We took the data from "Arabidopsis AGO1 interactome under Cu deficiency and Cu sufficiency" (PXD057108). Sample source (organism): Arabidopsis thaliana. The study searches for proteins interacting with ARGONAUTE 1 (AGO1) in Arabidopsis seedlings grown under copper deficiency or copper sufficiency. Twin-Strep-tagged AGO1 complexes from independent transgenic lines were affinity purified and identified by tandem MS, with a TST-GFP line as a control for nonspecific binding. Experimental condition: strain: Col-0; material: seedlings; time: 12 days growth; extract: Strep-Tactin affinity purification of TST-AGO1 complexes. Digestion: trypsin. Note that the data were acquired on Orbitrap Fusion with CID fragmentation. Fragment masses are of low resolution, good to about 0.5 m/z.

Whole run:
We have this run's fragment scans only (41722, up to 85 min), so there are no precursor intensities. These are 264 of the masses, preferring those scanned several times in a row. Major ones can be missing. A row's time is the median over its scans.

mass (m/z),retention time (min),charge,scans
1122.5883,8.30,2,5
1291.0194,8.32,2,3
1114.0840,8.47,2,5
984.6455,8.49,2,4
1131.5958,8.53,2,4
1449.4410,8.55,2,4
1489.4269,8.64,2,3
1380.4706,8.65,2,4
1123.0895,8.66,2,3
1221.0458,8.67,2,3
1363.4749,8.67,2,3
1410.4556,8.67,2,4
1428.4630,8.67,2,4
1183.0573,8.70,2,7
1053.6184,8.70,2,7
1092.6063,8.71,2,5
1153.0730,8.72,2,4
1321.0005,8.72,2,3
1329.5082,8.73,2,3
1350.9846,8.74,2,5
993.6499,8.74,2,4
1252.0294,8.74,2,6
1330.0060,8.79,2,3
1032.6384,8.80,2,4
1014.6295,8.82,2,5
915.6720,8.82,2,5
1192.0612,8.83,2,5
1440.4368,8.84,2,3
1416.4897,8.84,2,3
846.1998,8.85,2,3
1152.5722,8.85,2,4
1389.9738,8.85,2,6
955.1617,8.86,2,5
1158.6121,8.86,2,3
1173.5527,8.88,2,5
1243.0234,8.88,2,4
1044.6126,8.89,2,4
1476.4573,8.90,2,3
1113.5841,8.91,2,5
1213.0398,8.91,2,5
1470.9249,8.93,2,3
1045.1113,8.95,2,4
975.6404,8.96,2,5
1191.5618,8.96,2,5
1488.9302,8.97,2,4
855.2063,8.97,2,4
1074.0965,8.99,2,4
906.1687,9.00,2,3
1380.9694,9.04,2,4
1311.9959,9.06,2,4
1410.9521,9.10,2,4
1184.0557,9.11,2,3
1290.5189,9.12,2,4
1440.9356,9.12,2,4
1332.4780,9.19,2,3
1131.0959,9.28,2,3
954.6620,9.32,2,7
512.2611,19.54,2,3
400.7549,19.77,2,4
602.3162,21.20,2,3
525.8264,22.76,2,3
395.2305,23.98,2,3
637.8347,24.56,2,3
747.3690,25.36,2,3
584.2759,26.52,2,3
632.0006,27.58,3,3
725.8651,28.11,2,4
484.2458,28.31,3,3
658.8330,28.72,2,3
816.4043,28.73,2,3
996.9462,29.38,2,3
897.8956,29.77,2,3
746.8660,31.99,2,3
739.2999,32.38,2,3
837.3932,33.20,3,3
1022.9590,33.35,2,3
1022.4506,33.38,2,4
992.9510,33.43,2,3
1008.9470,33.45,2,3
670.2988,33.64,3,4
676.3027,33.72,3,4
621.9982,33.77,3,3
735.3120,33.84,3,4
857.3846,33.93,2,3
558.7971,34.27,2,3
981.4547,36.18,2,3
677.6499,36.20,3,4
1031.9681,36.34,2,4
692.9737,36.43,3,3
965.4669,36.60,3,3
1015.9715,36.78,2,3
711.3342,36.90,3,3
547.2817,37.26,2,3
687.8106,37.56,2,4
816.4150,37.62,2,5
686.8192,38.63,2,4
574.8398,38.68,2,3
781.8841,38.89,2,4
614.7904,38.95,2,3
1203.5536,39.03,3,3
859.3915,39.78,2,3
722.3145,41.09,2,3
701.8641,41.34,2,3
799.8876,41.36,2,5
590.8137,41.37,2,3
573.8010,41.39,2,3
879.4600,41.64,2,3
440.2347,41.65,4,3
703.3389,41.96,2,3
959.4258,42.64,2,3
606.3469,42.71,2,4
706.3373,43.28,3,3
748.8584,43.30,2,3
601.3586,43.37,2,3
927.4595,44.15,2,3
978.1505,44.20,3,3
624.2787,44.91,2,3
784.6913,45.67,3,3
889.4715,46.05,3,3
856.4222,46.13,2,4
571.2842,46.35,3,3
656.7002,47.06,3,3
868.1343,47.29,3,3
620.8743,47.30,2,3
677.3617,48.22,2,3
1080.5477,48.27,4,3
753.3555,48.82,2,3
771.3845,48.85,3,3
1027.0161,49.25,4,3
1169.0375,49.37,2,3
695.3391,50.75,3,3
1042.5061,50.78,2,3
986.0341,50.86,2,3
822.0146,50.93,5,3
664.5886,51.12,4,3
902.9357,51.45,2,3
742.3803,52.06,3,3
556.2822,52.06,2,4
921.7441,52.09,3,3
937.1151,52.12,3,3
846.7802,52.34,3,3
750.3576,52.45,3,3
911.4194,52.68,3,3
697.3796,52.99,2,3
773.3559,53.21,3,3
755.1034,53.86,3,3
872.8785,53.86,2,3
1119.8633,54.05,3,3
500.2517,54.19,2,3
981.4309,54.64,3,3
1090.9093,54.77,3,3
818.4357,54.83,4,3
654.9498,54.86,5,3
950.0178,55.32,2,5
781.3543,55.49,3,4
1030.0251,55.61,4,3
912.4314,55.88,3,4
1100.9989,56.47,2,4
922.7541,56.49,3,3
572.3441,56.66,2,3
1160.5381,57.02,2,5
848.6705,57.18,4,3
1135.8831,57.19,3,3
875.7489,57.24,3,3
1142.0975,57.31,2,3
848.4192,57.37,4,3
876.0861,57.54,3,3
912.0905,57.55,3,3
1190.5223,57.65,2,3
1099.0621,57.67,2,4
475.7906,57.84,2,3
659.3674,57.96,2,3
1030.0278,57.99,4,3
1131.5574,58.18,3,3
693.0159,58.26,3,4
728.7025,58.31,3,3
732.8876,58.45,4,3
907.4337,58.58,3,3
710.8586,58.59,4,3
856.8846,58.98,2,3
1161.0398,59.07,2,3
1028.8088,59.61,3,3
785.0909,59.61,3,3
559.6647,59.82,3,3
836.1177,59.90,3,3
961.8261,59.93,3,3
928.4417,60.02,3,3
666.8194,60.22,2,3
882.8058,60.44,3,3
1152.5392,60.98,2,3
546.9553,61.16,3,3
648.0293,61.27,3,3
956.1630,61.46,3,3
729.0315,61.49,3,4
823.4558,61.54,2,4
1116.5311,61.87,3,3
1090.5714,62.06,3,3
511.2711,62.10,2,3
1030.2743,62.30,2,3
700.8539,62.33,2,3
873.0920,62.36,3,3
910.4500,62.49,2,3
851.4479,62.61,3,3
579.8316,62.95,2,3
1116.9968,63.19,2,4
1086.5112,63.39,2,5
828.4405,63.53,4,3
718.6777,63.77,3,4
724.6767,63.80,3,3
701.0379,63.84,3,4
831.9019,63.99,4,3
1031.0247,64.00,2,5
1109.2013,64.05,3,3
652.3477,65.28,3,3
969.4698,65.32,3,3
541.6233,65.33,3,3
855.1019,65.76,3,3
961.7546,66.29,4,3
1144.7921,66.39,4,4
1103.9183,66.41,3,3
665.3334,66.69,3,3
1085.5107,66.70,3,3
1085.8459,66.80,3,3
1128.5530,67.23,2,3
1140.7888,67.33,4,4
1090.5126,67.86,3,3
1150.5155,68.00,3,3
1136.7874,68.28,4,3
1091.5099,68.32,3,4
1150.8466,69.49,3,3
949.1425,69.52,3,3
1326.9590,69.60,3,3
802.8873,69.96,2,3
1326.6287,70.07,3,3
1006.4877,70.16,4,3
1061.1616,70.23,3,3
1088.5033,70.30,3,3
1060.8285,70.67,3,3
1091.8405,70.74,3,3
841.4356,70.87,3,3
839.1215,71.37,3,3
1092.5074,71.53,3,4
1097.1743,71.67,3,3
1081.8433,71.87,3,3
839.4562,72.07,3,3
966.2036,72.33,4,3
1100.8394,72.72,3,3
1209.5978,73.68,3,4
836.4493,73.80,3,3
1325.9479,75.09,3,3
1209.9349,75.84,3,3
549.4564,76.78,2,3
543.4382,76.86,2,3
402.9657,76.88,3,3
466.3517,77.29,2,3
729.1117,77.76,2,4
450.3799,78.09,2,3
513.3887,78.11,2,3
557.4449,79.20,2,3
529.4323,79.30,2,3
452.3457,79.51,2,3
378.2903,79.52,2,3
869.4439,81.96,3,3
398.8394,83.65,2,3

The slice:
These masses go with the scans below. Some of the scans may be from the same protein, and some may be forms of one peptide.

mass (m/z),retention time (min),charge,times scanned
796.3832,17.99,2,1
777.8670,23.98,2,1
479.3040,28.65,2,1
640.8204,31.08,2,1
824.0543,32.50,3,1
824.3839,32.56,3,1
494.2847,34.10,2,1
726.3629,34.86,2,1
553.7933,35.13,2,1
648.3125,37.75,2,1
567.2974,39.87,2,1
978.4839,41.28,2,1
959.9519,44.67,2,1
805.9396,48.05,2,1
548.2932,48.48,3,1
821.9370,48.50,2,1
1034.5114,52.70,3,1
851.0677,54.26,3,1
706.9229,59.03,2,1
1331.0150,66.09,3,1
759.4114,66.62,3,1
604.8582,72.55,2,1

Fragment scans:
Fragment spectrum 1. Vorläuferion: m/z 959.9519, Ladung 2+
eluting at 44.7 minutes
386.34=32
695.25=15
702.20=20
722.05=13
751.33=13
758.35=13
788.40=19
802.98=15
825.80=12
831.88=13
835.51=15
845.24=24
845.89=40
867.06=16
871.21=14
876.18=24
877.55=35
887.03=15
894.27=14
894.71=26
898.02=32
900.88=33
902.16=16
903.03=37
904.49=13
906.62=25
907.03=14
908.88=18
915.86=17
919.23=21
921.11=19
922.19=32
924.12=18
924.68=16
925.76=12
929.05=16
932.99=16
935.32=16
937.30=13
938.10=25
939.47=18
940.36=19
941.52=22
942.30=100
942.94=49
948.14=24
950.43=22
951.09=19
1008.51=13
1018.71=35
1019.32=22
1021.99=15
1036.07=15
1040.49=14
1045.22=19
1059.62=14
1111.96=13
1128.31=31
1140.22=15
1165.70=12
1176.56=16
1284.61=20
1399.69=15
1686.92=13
Explained peaks: 751.33: y7, 1284.61: y12, 1399.69: y13, 877.55: b7, 887.03: b16^2+ or y16-18^2+, 951.09: precursor-18^2+
Top candidate: KYVEDLESGFSSDVESK
Confidence in the match: 0.90
Protein: Protein CASP (CASP, Q9LS42)

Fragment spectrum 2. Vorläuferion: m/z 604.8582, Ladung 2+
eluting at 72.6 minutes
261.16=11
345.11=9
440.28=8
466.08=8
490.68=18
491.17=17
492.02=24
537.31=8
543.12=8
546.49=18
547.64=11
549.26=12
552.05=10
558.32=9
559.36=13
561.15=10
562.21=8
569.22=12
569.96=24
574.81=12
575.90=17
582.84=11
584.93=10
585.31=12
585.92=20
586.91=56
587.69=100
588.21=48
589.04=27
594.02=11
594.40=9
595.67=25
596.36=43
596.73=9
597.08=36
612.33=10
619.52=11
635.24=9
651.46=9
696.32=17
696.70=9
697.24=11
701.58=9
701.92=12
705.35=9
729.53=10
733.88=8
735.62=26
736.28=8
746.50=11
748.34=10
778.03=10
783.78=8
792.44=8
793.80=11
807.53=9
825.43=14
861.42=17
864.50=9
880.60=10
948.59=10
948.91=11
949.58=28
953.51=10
Explained peaks: 587.69: y5, 948.59: y8, 261.16: b2, 735.62: b6, 864.50: b7
Top candidate: FIFTLIEGLR
Confidence in the match: 0.90
Protein: Uncharacterized protein AT4g34150 (At4g34150, O49490)

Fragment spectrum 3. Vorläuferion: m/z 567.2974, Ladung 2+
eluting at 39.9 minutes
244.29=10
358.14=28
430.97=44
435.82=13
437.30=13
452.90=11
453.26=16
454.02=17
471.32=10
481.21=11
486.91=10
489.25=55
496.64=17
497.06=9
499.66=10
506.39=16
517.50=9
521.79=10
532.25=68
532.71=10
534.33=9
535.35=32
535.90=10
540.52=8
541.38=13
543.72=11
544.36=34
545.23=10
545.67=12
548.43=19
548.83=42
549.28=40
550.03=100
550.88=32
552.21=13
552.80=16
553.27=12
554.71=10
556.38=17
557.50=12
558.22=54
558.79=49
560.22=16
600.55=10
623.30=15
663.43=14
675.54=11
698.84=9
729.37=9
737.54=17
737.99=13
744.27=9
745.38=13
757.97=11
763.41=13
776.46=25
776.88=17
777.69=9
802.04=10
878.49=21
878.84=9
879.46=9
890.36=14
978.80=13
Explained peaks: 244.29: y2, 358.14: y3, 471.32: y4, 600.55: y5, 763.41: y6, 878.49: y7, 489.25: y8^2+, 534.33: b5, 663.43: b6, 776.46: b7, 890.36: b8, 453.26: y4-18, 558.22: precursor-18^2+
Top candidate: GVVDYELNPK
Confidence in the match: 0.99
Protein: hypothetical protein (AXX17_At4g02970, A0A178UWP9)

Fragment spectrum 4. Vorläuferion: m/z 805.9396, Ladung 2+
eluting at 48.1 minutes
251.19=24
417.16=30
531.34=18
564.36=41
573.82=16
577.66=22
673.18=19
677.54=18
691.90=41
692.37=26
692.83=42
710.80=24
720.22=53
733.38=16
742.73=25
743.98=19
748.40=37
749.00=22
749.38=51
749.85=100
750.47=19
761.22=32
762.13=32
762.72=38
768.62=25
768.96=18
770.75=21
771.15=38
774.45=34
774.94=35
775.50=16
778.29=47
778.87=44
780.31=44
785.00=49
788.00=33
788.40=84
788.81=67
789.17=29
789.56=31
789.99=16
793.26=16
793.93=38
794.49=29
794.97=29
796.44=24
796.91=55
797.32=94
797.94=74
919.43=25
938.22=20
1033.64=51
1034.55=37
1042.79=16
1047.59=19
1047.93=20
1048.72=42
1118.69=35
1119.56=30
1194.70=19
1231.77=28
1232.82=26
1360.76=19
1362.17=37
Explained peaks: 417.16: y3, 677.54: y5, 919.43: y7, 1118.69: y9, 1231.77: y10, 1360.76: y11, 749.38: y12^2+, 251.19: b2, 692.37: b6, 1194.70: b10, 564.36: y4 or b5, 1047.59: y8 or b9, 797.32: precursor-18^2+, 1119.56: y9 iso1, 1232.82: y10 iso1
Top candidate: LHELAQNQLFELR
Confidence in the match: 0.99
Protein: Protein CASP (CASP, Q9LS42)

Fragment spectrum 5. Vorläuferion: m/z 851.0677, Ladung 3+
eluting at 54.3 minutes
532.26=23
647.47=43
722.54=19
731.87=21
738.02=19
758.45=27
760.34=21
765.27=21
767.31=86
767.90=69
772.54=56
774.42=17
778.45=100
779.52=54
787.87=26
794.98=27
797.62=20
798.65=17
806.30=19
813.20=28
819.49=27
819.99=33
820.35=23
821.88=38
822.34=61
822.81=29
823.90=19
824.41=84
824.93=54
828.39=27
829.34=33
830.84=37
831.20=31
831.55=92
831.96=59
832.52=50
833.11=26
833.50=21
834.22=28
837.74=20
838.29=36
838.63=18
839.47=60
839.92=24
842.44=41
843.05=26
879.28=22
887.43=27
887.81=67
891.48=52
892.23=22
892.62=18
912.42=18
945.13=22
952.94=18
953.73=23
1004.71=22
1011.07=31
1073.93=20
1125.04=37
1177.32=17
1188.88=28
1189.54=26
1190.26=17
Explained peaks: 532.26: y4, 647.47: y5, 778.45: y6, 891.48: y7, 1004.71: y8, 767.90: y13^2+, 831.96: y14^2+, 774.42: b15^2+, 830.84: b16^2+, 887.81: b17^2+, 952.94: b18^2+, 779.52: y6 iso1
Top candidate: AQSDEETAGKQSEVSLLMDEVER
Confidence in the match: 0.99
Protein: Protein CASP (CASP, Q9LS42)

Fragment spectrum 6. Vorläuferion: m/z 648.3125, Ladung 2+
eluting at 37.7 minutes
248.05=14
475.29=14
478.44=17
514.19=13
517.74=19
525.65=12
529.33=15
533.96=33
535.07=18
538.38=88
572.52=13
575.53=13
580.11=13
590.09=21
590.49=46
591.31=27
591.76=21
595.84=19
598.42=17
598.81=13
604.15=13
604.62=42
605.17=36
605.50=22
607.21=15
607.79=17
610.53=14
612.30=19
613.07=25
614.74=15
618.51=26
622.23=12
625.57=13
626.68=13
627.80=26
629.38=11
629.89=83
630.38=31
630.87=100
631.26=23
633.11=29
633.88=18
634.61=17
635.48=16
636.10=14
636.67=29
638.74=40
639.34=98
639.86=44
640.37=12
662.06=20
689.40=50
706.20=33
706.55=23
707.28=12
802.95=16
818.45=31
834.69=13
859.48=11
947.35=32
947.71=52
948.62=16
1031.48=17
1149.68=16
Explained peaks: 248.05: y2, 475.29: y4, 590.49: y5, 689.40: y6, 818.45: y7, 947.71: y8, 538.38: y9^2+, 478.44: b4, 607.21: b5, 706.20: b6, 1149.68: b10, 1031.48: b9-17, 639.34: precursor-18^2+, 948.62: y8 iso1
Top candidate: GYQEEVDNITK
Confidence in the match: 0.99
Protein: Protein CASP (CASP, Q9LS42)

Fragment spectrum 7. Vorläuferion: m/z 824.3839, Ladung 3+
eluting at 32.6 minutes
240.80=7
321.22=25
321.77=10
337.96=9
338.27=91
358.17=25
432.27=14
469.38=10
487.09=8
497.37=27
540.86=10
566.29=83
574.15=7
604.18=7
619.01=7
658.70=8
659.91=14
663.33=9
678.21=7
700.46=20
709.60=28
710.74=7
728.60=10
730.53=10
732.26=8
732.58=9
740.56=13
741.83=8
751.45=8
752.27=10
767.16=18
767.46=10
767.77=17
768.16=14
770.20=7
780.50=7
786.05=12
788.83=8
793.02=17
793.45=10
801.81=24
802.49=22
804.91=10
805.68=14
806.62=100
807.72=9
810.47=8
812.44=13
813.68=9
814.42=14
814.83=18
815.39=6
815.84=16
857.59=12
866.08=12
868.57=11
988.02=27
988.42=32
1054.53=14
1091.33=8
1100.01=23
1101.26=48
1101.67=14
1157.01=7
Explained peaks: -
Top candidate: none found

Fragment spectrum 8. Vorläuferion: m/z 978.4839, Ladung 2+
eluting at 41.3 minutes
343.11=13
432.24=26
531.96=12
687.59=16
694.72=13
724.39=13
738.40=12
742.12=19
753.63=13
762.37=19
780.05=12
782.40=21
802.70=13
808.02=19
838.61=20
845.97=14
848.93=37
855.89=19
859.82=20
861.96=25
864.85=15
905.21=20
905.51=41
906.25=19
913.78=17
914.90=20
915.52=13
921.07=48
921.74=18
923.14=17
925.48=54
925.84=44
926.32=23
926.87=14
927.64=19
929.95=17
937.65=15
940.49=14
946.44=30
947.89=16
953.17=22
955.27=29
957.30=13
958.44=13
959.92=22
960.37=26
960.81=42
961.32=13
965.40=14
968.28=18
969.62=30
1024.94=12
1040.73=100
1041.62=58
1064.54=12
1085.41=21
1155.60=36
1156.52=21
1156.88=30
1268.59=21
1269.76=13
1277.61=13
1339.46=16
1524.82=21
Explained peaks: -
Top candidate: no reliable match

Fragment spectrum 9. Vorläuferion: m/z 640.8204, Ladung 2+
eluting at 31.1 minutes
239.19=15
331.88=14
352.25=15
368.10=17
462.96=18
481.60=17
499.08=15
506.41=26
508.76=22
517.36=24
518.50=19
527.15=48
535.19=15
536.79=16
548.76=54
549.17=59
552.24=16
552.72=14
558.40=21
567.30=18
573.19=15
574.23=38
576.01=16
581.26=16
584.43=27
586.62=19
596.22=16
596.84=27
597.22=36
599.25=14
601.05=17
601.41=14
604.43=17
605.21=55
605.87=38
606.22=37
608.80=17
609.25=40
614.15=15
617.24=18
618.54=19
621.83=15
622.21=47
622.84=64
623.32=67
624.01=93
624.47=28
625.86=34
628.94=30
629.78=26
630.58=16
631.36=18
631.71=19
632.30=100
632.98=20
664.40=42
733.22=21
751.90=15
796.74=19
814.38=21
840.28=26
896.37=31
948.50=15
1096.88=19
Explained peaks: 517.36: y4, 664.40: y5, 462.96: y7^2+, 549.17: y9^2+, 605.21: y10^2+, 617.24: b6, 599.25: b6-18, 631.71: precursor-18^2+
Top candidate: AIGDMEFKQNK
Confidence in the match: 0.99
Protein: Probable protein phosphatase 2C 21 (PPC4-2, O81716) (or a close relative)

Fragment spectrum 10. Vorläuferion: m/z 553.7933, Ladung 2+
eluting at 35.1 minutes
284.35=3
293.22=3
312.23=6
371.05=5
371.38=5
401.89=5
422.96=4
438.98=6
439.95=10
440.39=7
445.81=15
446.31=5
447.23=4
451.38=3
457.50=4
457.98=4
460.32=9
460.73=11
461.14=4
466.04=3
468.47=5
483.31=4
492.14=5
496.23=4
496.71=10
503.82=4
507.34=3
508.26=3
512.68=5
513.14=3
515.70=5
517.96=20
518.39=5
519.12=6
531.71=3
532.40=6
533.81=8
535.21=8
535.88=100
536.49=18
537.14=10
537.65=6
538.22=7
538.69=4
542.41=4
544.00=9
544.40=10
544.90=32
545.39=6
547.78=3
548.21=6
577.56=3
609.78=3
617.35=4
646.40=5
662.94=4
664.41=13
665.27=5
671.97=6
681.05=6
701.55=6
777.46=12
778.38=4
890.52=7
Explained peaks: 664.41: y5, 777.46: y6, 890.52: y7, 445.81: y7^2+, 496.71: y8^2+, 646.40: y5-18, 312.23: b3-18, 544.90: precursor-18^2+, 665.27: y5 iso1, 778.38: y6 iso1
Top candidate: DTIIEEMKK
Confidence in the match: 0.99
Protein: Protein CASP (CASP, Q9LS42)

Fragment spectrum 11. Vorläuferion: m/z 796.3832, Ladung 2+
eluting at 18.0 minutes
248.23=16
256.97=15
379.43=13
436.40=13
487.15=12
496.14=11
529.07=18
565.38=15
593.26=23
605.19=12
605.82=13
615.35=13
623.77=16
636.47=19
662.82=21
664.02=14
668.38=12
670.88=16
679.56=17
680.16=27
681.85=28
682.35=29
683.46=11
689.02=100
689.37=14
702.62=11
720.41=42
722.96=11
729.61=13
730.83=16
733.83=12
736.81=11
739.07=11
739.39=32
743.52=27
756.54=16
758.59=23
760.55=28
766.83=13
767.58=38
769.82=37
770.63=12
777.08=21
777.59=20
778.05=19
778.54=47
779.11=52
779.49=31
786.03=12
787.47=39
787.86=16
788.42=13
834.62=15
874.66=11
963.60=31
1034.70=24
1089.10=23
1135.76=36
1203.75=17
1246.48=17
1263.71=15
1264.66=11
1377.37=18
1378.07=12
Explained peaks: 720.41: y6, 963.60: y8, 1034.70: y9, 1135.76: y10, 1263.71: y11, 689.02: y12^2+, 743.52: b7, 1203.75: b11, 787.47: precursor-18^2+, 1264.66: y11 iso1
Top candidate: SQLQTANEDTDNKK
Confidence in the match: 0.99
Protein: Protein CASP (CASP, Q9LS42)

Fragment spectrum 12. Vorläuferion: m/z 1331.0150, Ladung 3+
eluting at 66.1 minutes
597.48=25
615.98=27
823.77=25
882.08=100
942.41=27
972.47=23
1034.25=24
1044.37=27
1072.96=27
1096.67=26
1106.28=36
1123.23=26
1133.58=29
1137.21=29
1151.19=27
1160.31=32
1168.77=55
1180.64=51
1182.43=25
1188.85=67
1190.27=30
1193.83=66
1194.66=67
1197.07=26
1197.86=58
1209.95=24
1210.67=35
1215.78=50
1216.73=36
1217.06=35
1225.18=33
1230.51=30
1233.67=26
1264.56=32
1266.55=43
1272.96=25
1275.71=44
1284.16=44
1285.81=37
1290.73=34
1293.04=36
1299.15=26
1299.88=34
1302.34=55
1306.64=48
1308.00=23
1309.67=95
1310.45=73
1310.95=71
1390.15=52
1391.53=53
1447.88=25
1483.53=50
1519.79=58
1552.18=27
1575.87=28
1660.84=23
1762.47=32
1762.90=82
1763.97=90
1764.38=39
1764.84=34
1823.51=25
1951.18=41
Explained peaks: 1096.67: y9, 1193.83: y10, 597.48: y10^2+, 1762.90: y15, 882.08: y15^2+, 1575.87: y29^2+, 1660.84: y31^2+, 1293.04: y36^3+, 972.47: b19^2+, 1284.16: b25^2+, 1447.88: b28^2+, 1182.43: y21^2+ or y33-18^3+, 1763.97: y15 iso1
Top candidate: LNTVNQAVITEDGSGKVESVSVPLEVMPSGQFEPLYR via the M+1 peak
Confidence in the match: 0.50
Protein: Peptidyl-prolyl cis-trans isomerase CYP37, chloroplastic (CYP37, P82869), if the peptide is right

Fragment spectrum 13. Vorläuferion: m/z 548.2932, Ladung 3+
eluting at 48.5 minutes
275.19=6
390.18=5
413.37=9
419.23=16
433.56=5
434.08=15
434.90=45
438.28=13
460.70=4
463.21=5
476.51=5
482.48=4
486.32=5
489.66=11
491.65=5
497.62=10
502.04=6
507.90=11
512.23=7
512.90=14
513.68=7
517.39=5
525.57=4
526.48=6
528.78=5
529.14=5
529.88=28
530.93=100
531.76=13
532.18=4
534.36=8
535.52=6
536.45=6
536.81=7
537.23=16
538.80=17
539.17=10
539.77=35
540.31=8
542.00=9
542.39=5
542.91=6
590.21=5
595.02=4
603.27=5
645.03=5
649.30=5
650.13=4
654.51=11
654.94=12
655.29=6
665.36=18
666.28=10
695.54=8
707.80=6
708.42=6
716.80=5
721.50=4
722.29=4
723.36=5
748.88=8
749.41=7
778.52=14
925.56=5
Explained peaks: 275.19: y2, 438.28: y3, 665.36: y5, 778.52: y6, 925.56: y7, 489.66: b9^2+, 666.28: y5 iso1
Top candidate: AKFGENAFLNIYQK
Confidence in the match: 0.90
Protein: Protein CASP (CASP, Q9LS42)

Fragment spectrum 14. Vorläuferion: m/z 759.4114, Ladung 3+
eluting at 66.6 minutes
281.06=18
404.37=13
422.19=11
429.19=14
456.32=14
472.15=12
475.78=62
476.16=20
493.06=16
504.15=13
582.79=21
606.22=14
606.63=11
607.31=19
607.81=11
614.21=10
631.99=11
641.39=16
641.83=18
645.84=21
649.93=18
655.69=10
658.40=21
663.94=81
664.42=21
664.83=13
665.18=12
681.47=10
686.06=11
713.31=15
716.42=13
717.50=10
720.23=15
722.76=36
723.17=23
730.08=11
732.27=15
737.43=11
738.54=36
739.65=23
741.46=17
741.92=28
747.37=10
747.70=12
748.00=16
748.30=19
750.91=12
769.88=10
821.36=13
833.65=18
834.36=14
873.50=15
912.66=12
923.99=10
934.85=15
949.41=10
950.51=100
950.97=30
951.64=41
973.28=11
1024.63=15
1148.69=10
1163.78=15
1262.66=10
Explained peaks: 950.51: y8, 475.78: y8^2+, 738.54: b6, 934.85: b8, 1163.78: b10, 582.79: b10^2+, 663.94: b11^2+, 769.88: b13^2+ or y13^2+
Top candidate: ILRLEIPVDNYPNFNFVGR
Confidence in the match: 0.90
Protein: KH domain-containing protein At2g38610 (At2g38610, Q9ZVI3)

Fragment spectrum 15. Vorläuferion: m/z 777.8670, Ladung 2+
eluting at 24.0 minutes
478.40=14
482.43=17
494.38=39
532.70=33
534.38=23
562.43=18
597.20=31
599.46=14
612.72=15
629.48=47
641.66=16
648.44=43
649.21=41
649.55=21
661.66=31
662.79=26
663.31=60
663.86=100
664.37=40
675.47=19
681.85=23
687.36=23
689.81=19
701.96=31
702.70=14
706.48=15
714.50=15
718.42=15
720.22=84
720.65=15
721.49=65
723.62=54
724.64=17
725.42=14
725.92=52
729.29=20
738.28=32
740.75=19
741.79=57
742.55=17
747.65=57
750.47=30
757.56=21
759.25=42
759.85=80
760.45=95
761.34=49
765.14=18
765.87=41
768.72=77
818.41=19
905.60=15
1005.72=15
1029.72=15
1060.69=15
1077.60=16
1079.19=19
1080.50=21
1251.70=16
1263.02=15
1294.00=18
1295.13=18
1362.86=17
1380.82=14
Explained peaks: 721.49: y6, 482.43: y8^2+, 1077.60: y10, 597.20: y11^2+, 478.40: b4, 720.22: b7, 818.41: y7-17, 768.72: precursor-18^2+
Top candidate: TC[+57.0215]TDGGKNAVFQEK
Confidence in the match: 0.50
Protein: Uncharacterized protein AT4g34150 (At4g34150, O49490), if the peptide is right

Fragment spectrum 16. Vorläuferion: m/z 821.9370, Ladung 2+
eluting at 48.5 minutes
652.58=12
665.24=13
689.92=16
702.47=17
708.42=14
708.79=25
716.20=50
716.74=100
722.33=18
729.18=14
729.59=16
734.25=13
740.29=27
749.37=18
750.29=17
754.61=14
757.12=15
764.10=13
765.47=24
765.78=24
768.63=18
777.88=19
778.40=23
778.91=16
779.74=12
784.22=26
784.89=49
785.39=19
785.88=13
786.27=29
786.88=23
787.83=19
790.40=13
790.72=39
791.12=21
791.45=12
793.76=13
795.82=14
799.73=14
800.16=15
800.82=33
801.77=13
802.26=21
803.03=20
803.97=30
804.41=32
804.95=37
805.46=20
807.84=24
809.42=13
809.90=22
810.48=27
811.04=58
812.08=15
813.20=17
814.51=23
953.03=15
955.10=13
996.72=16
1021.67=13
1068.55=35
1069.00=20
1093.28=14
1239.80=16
Explained peaks: 665.24: y5, 778.40: y6, 996.72: y8, 1239.80: y10, 813.20: precursor-18^2+
Top candidate: AKFGENAFLNIYQK
Confidence in the match: 0.90
Protein: Protein CASP (CASP, Q9LS42)

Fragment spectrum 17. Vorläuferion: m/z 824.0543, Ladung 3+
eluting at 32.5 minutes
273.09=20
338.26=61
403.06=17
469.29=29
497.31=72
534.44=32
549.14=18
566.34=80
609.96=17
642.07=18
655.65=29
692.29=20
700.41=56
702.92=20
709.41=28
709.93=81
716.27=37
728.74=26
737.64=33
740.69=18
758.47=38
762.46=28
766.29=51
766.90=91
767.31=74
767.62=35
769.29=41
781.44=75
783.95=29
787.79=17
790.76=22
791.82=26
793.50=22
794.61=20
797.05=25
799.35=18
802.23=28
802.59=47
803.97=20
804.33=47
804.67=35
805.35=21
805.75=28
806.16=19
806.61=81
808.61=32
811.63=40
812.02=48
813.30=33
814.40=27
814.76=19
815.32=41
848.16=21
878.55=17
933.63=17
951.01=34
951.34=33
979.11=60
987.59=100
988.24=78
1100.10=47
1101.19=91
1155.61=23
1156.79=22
Explained peaks: 497.31: y4, 811.63: y7, 1155.61: y11, 1101.19: y21^2+, 766.90: y22^3+, 737.64: b15^2+, 802.23: b16^2+, 987.59: b20^2+, 1100.10: b22^2+
Top candidate: ATPGHTAGC[+57.0215]VTYVTGEGADQPQPR
Confidence in the match: 0.90
Protein: Persulfide dioxygenase ETHE1 homolog, mitochondrial (GLY3, Q9C8L4)

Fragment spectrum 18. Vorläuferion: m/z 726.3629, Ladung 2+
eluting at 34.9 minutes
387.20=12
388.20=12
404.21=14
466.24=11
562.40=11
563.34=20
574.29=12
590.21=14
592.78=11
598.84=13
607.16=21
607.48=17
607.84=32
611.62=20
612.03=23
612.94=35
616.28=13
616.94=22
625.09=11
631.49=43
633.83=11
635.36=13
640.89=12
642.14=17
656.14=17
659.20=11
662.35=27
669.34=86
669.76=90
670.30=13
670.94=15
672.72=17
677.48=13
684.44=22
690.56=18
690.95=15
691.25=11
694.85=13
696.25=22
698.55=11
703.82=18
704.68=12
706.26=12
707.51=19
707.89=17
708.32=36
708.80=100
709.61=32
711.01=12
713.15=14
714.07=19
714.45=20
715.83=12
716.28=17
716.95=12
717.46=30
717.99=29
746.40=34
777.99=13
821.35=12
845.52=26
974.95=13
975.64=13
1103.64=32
Compared with scan 6, this peptide measures about 156.10 Da heavier. The peaks in common include that scan's b6. Shifted by that mass: scan 6's y2 to 404.21 (y3 here), y4 to 631.49 (y5 here), y5 to 746.40 (y6 here), y6 to 845.52 (y7 here), y8 to 1103.64 (y9 here).
Explained peaks: 404.21: y3, 631.49: y5, 746.40: y6, 845.52: y7, 1103.64: y9, 706.26: b6, 821.35: b7, 590.21: b5-17, 717.46: precursor-18^2+
Top candidate: GYQEEVDNITKR
Confidence in the match: 0.99
Protein: Protein CASP (CASP, Q9LS42)

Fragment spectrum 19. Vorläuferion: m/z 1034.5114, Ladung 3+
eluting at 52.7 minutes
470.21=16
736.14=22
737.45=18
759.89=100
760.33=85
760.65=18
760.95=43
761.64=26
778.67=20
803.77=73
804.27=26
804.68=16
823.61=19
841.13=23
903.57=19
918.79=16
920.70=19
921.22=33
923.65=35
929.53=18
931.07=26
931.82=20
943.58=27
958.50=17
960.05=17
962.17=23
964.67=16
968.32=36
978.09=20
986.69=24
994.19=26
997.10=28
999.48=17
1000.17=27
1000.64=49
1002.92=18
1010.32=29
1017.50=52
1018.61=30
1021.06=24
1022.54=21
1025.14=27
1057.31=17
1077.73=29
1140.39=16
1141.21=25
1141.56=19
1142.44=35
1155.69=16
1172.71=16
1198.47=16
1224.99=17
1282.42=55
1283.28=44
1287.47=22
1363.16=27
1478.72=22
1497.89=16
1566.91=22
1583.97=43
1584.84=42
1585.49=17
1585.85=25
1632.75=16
Explained peaks: 736.14: y7, 823.61: y8, 759.89: y17^2+, 803.77: y18^2+, 1224.99: y25^2+, 1583.97: b14, 841.13: b15^2+, 1140.39: b23^2+, 1363.16: b27^2+, 923.65: y20-18^2+, 1584.84: b14 iso1
Top candidate: ELALLNSNNLREESPGPSGGGSVSPFNSSGK
Confidence in the match: 0.90
Protein: KH domain-containing protein At2g38610 (At2g38610, Q9ZVI3)

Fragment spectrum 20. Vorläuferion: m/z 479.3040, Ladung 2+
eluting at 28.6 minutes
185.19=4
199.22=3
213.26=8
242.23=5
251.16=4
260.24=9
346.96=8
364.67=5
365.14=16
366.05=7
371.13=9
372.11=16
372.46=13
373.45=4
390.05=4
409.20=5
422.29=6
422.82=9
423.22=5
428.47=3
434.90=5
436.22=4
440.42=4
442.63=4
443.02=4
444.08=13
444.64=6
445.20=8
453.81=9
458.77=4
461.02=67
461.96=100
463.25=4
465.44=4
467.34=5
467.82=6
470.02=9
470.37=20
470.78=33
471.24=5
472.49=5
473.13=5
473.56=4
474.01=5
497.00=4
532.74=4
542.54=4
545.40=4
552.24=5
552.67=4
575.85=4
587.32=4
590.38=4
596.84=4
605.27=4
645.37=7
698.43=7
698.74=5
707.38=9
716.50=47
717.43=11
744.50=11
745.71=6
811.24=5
Explained peaks: 260.24: y2, 587.32: y5, 716.50: y6, 422.82: y7^2+, 371.13: b3, 717.43: y6 iso1
Top candidate: IKEVVEIK
Confidence in the match: 0.98
Protein: Protein CASP (CASP, Q9LS42)

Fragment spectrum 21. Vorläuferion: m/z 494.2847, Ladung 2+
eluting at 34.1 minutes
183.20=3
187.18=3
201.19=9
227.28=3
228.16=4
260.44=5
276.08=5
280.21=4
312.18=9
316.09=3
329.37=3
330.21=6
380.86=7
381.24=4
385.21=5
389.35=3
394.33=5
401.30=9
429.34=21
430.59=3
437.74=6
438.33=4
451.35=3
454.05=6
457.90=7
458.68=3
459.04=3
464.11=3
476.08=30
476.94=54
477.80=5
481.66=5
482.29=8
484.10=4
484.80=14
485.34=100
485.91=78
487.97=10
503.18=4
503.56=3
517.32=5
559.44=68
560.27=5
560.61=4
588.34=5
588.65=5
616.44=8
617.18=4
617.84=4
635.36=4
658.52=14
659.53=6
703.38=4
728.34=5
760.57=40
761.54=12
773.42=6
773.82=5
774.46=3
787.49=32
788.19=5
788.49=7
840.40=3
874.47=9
Explained peaks: 276.08: y2, 389.35: y3, 616.44: y5, 703.38: y6, 760.57: y7, 874.47: y8, 228.16: b2, 761.54: y7 iso1
Top candidate: INGSLNLTR
Confidence in the match: 0.99
Protein: Probable protein phosphatase 2C 21 (PPC4-2, O81716)

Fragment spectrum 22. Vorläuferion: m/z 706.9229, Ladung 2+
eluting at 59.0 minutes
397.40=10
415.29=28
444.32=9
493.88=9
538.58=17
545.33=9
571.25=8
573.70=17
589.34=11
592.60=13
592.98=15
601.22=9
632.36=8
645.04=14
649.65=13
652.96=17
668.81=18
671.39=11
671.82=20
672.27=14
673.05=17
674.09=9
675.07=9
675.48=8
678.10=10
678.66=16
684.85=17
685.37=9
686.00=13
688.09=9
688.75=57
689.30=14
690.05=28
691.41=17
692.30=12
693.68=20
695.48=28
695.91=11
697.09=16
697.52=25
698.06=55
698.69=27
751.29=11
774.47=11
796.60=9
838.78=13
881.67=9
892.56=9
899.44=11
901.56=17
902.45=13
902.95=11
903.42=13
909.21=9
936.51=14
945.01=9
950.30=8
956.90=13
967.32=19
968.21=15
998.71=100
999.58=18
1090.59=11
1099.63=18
Explained peaks: 545.33: y5, 901.56: y9, 998.71: y10, 1099.63: y11, 415.29: b4, 397.40: b4-18, 698.06: precursor-18^2+, 999.58: y10 iso1
Top candidate: LSLTPGSVLLVEGK
Confidence in the match: 0.45
Protein: F10B6.11 (Q9LQV9), if the peptide is right

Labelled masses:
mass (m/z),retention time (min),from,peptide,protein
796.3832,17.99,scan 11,SQLQTANEDTDNKK,CASP
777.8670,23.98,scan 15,TC[+57.0215]TDGGKNAVFQEK (only a guess),"Uncharacterized protein AT4g34150 (O49490), if the peptide is right"
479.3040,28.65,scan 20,IKEVVEIK,CASP
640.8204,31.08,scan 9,AIGDMEFKQNK,PPC4-2 (or a close relative)
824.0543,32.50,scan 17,ATPGHTAGC[+57.0215]VTYVTGEGADQPQPR,GLY3
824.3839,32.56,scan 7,unlabelled,-
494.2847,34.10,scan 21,INGSLNLTR,PPC4-2
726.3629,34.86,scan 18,GYQEEVDNITKR,CASP
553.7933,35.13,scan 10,DTIIEEMKK,CASP
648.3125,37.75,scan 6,GYQEEVDNITK,CASP
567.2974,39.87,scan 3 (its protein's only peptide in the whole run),GVVDYELNPK,hypothetical protein (A0A178UWP9) (rests on one peptide)
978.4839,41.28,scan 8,unlabelled,-
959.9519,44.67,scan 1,KYVEDLESGFSSDVESK,CASP
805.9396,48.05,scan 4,LHELAQNQLFELR,CASP
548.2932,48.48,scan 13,AKFGENAFLNIYQK,CASP
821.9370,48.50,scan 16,AKFGENAFLNIYQK,CASP
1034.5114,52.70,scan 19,ELALLNSNNLREESPGPSGGGSVSPFNSSGK,At2g38610
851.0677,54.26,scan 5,AQSDEETAGKQSEVSLLMDEVER,CASP
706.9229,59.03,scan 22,LSLTPGSVLLVEGK (only a guess),"F10B6.11 (Q9LQV9), if the peptide is right"
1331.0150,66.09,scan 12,LNTVNQAVITEDGSGKVESVSVPLEVMPSGQFEPLYR via the M+1 peak (only a guess),"CYP37, if the peptide is right"
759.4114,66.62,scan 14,ILRLEIPVDNYPNFNFVGR,At2g38610
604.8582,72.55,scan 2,FIFTLIEGLR,Uncharacterized protein AT4g34150 (O49490)

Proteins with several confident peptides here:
- Scans 1, 4, 5, 6, 10, 11, 13, 16, 18 and 20: 9 peptides of Protein CASP (CASP, Q9LS42). These scans cover residues 91-116, 186-193, 232-267, 284-297, 354-362 and 578-594 of its 689 residues.
- Scans 9 and 21: 2 peptides of Probable protein phosphatase 2C 21 (PPC4-2, O81716). These scans cover residues 221-240 of its 355 residues. 1 of the peptides could also come from a close relative.
- Scans 14 and 19: 2 peptides of KH domain-containing protein At2g38610 (At2g38610, Q9ZVI3). These scans cover residues 137-155 and 250-280 of its 286 residues.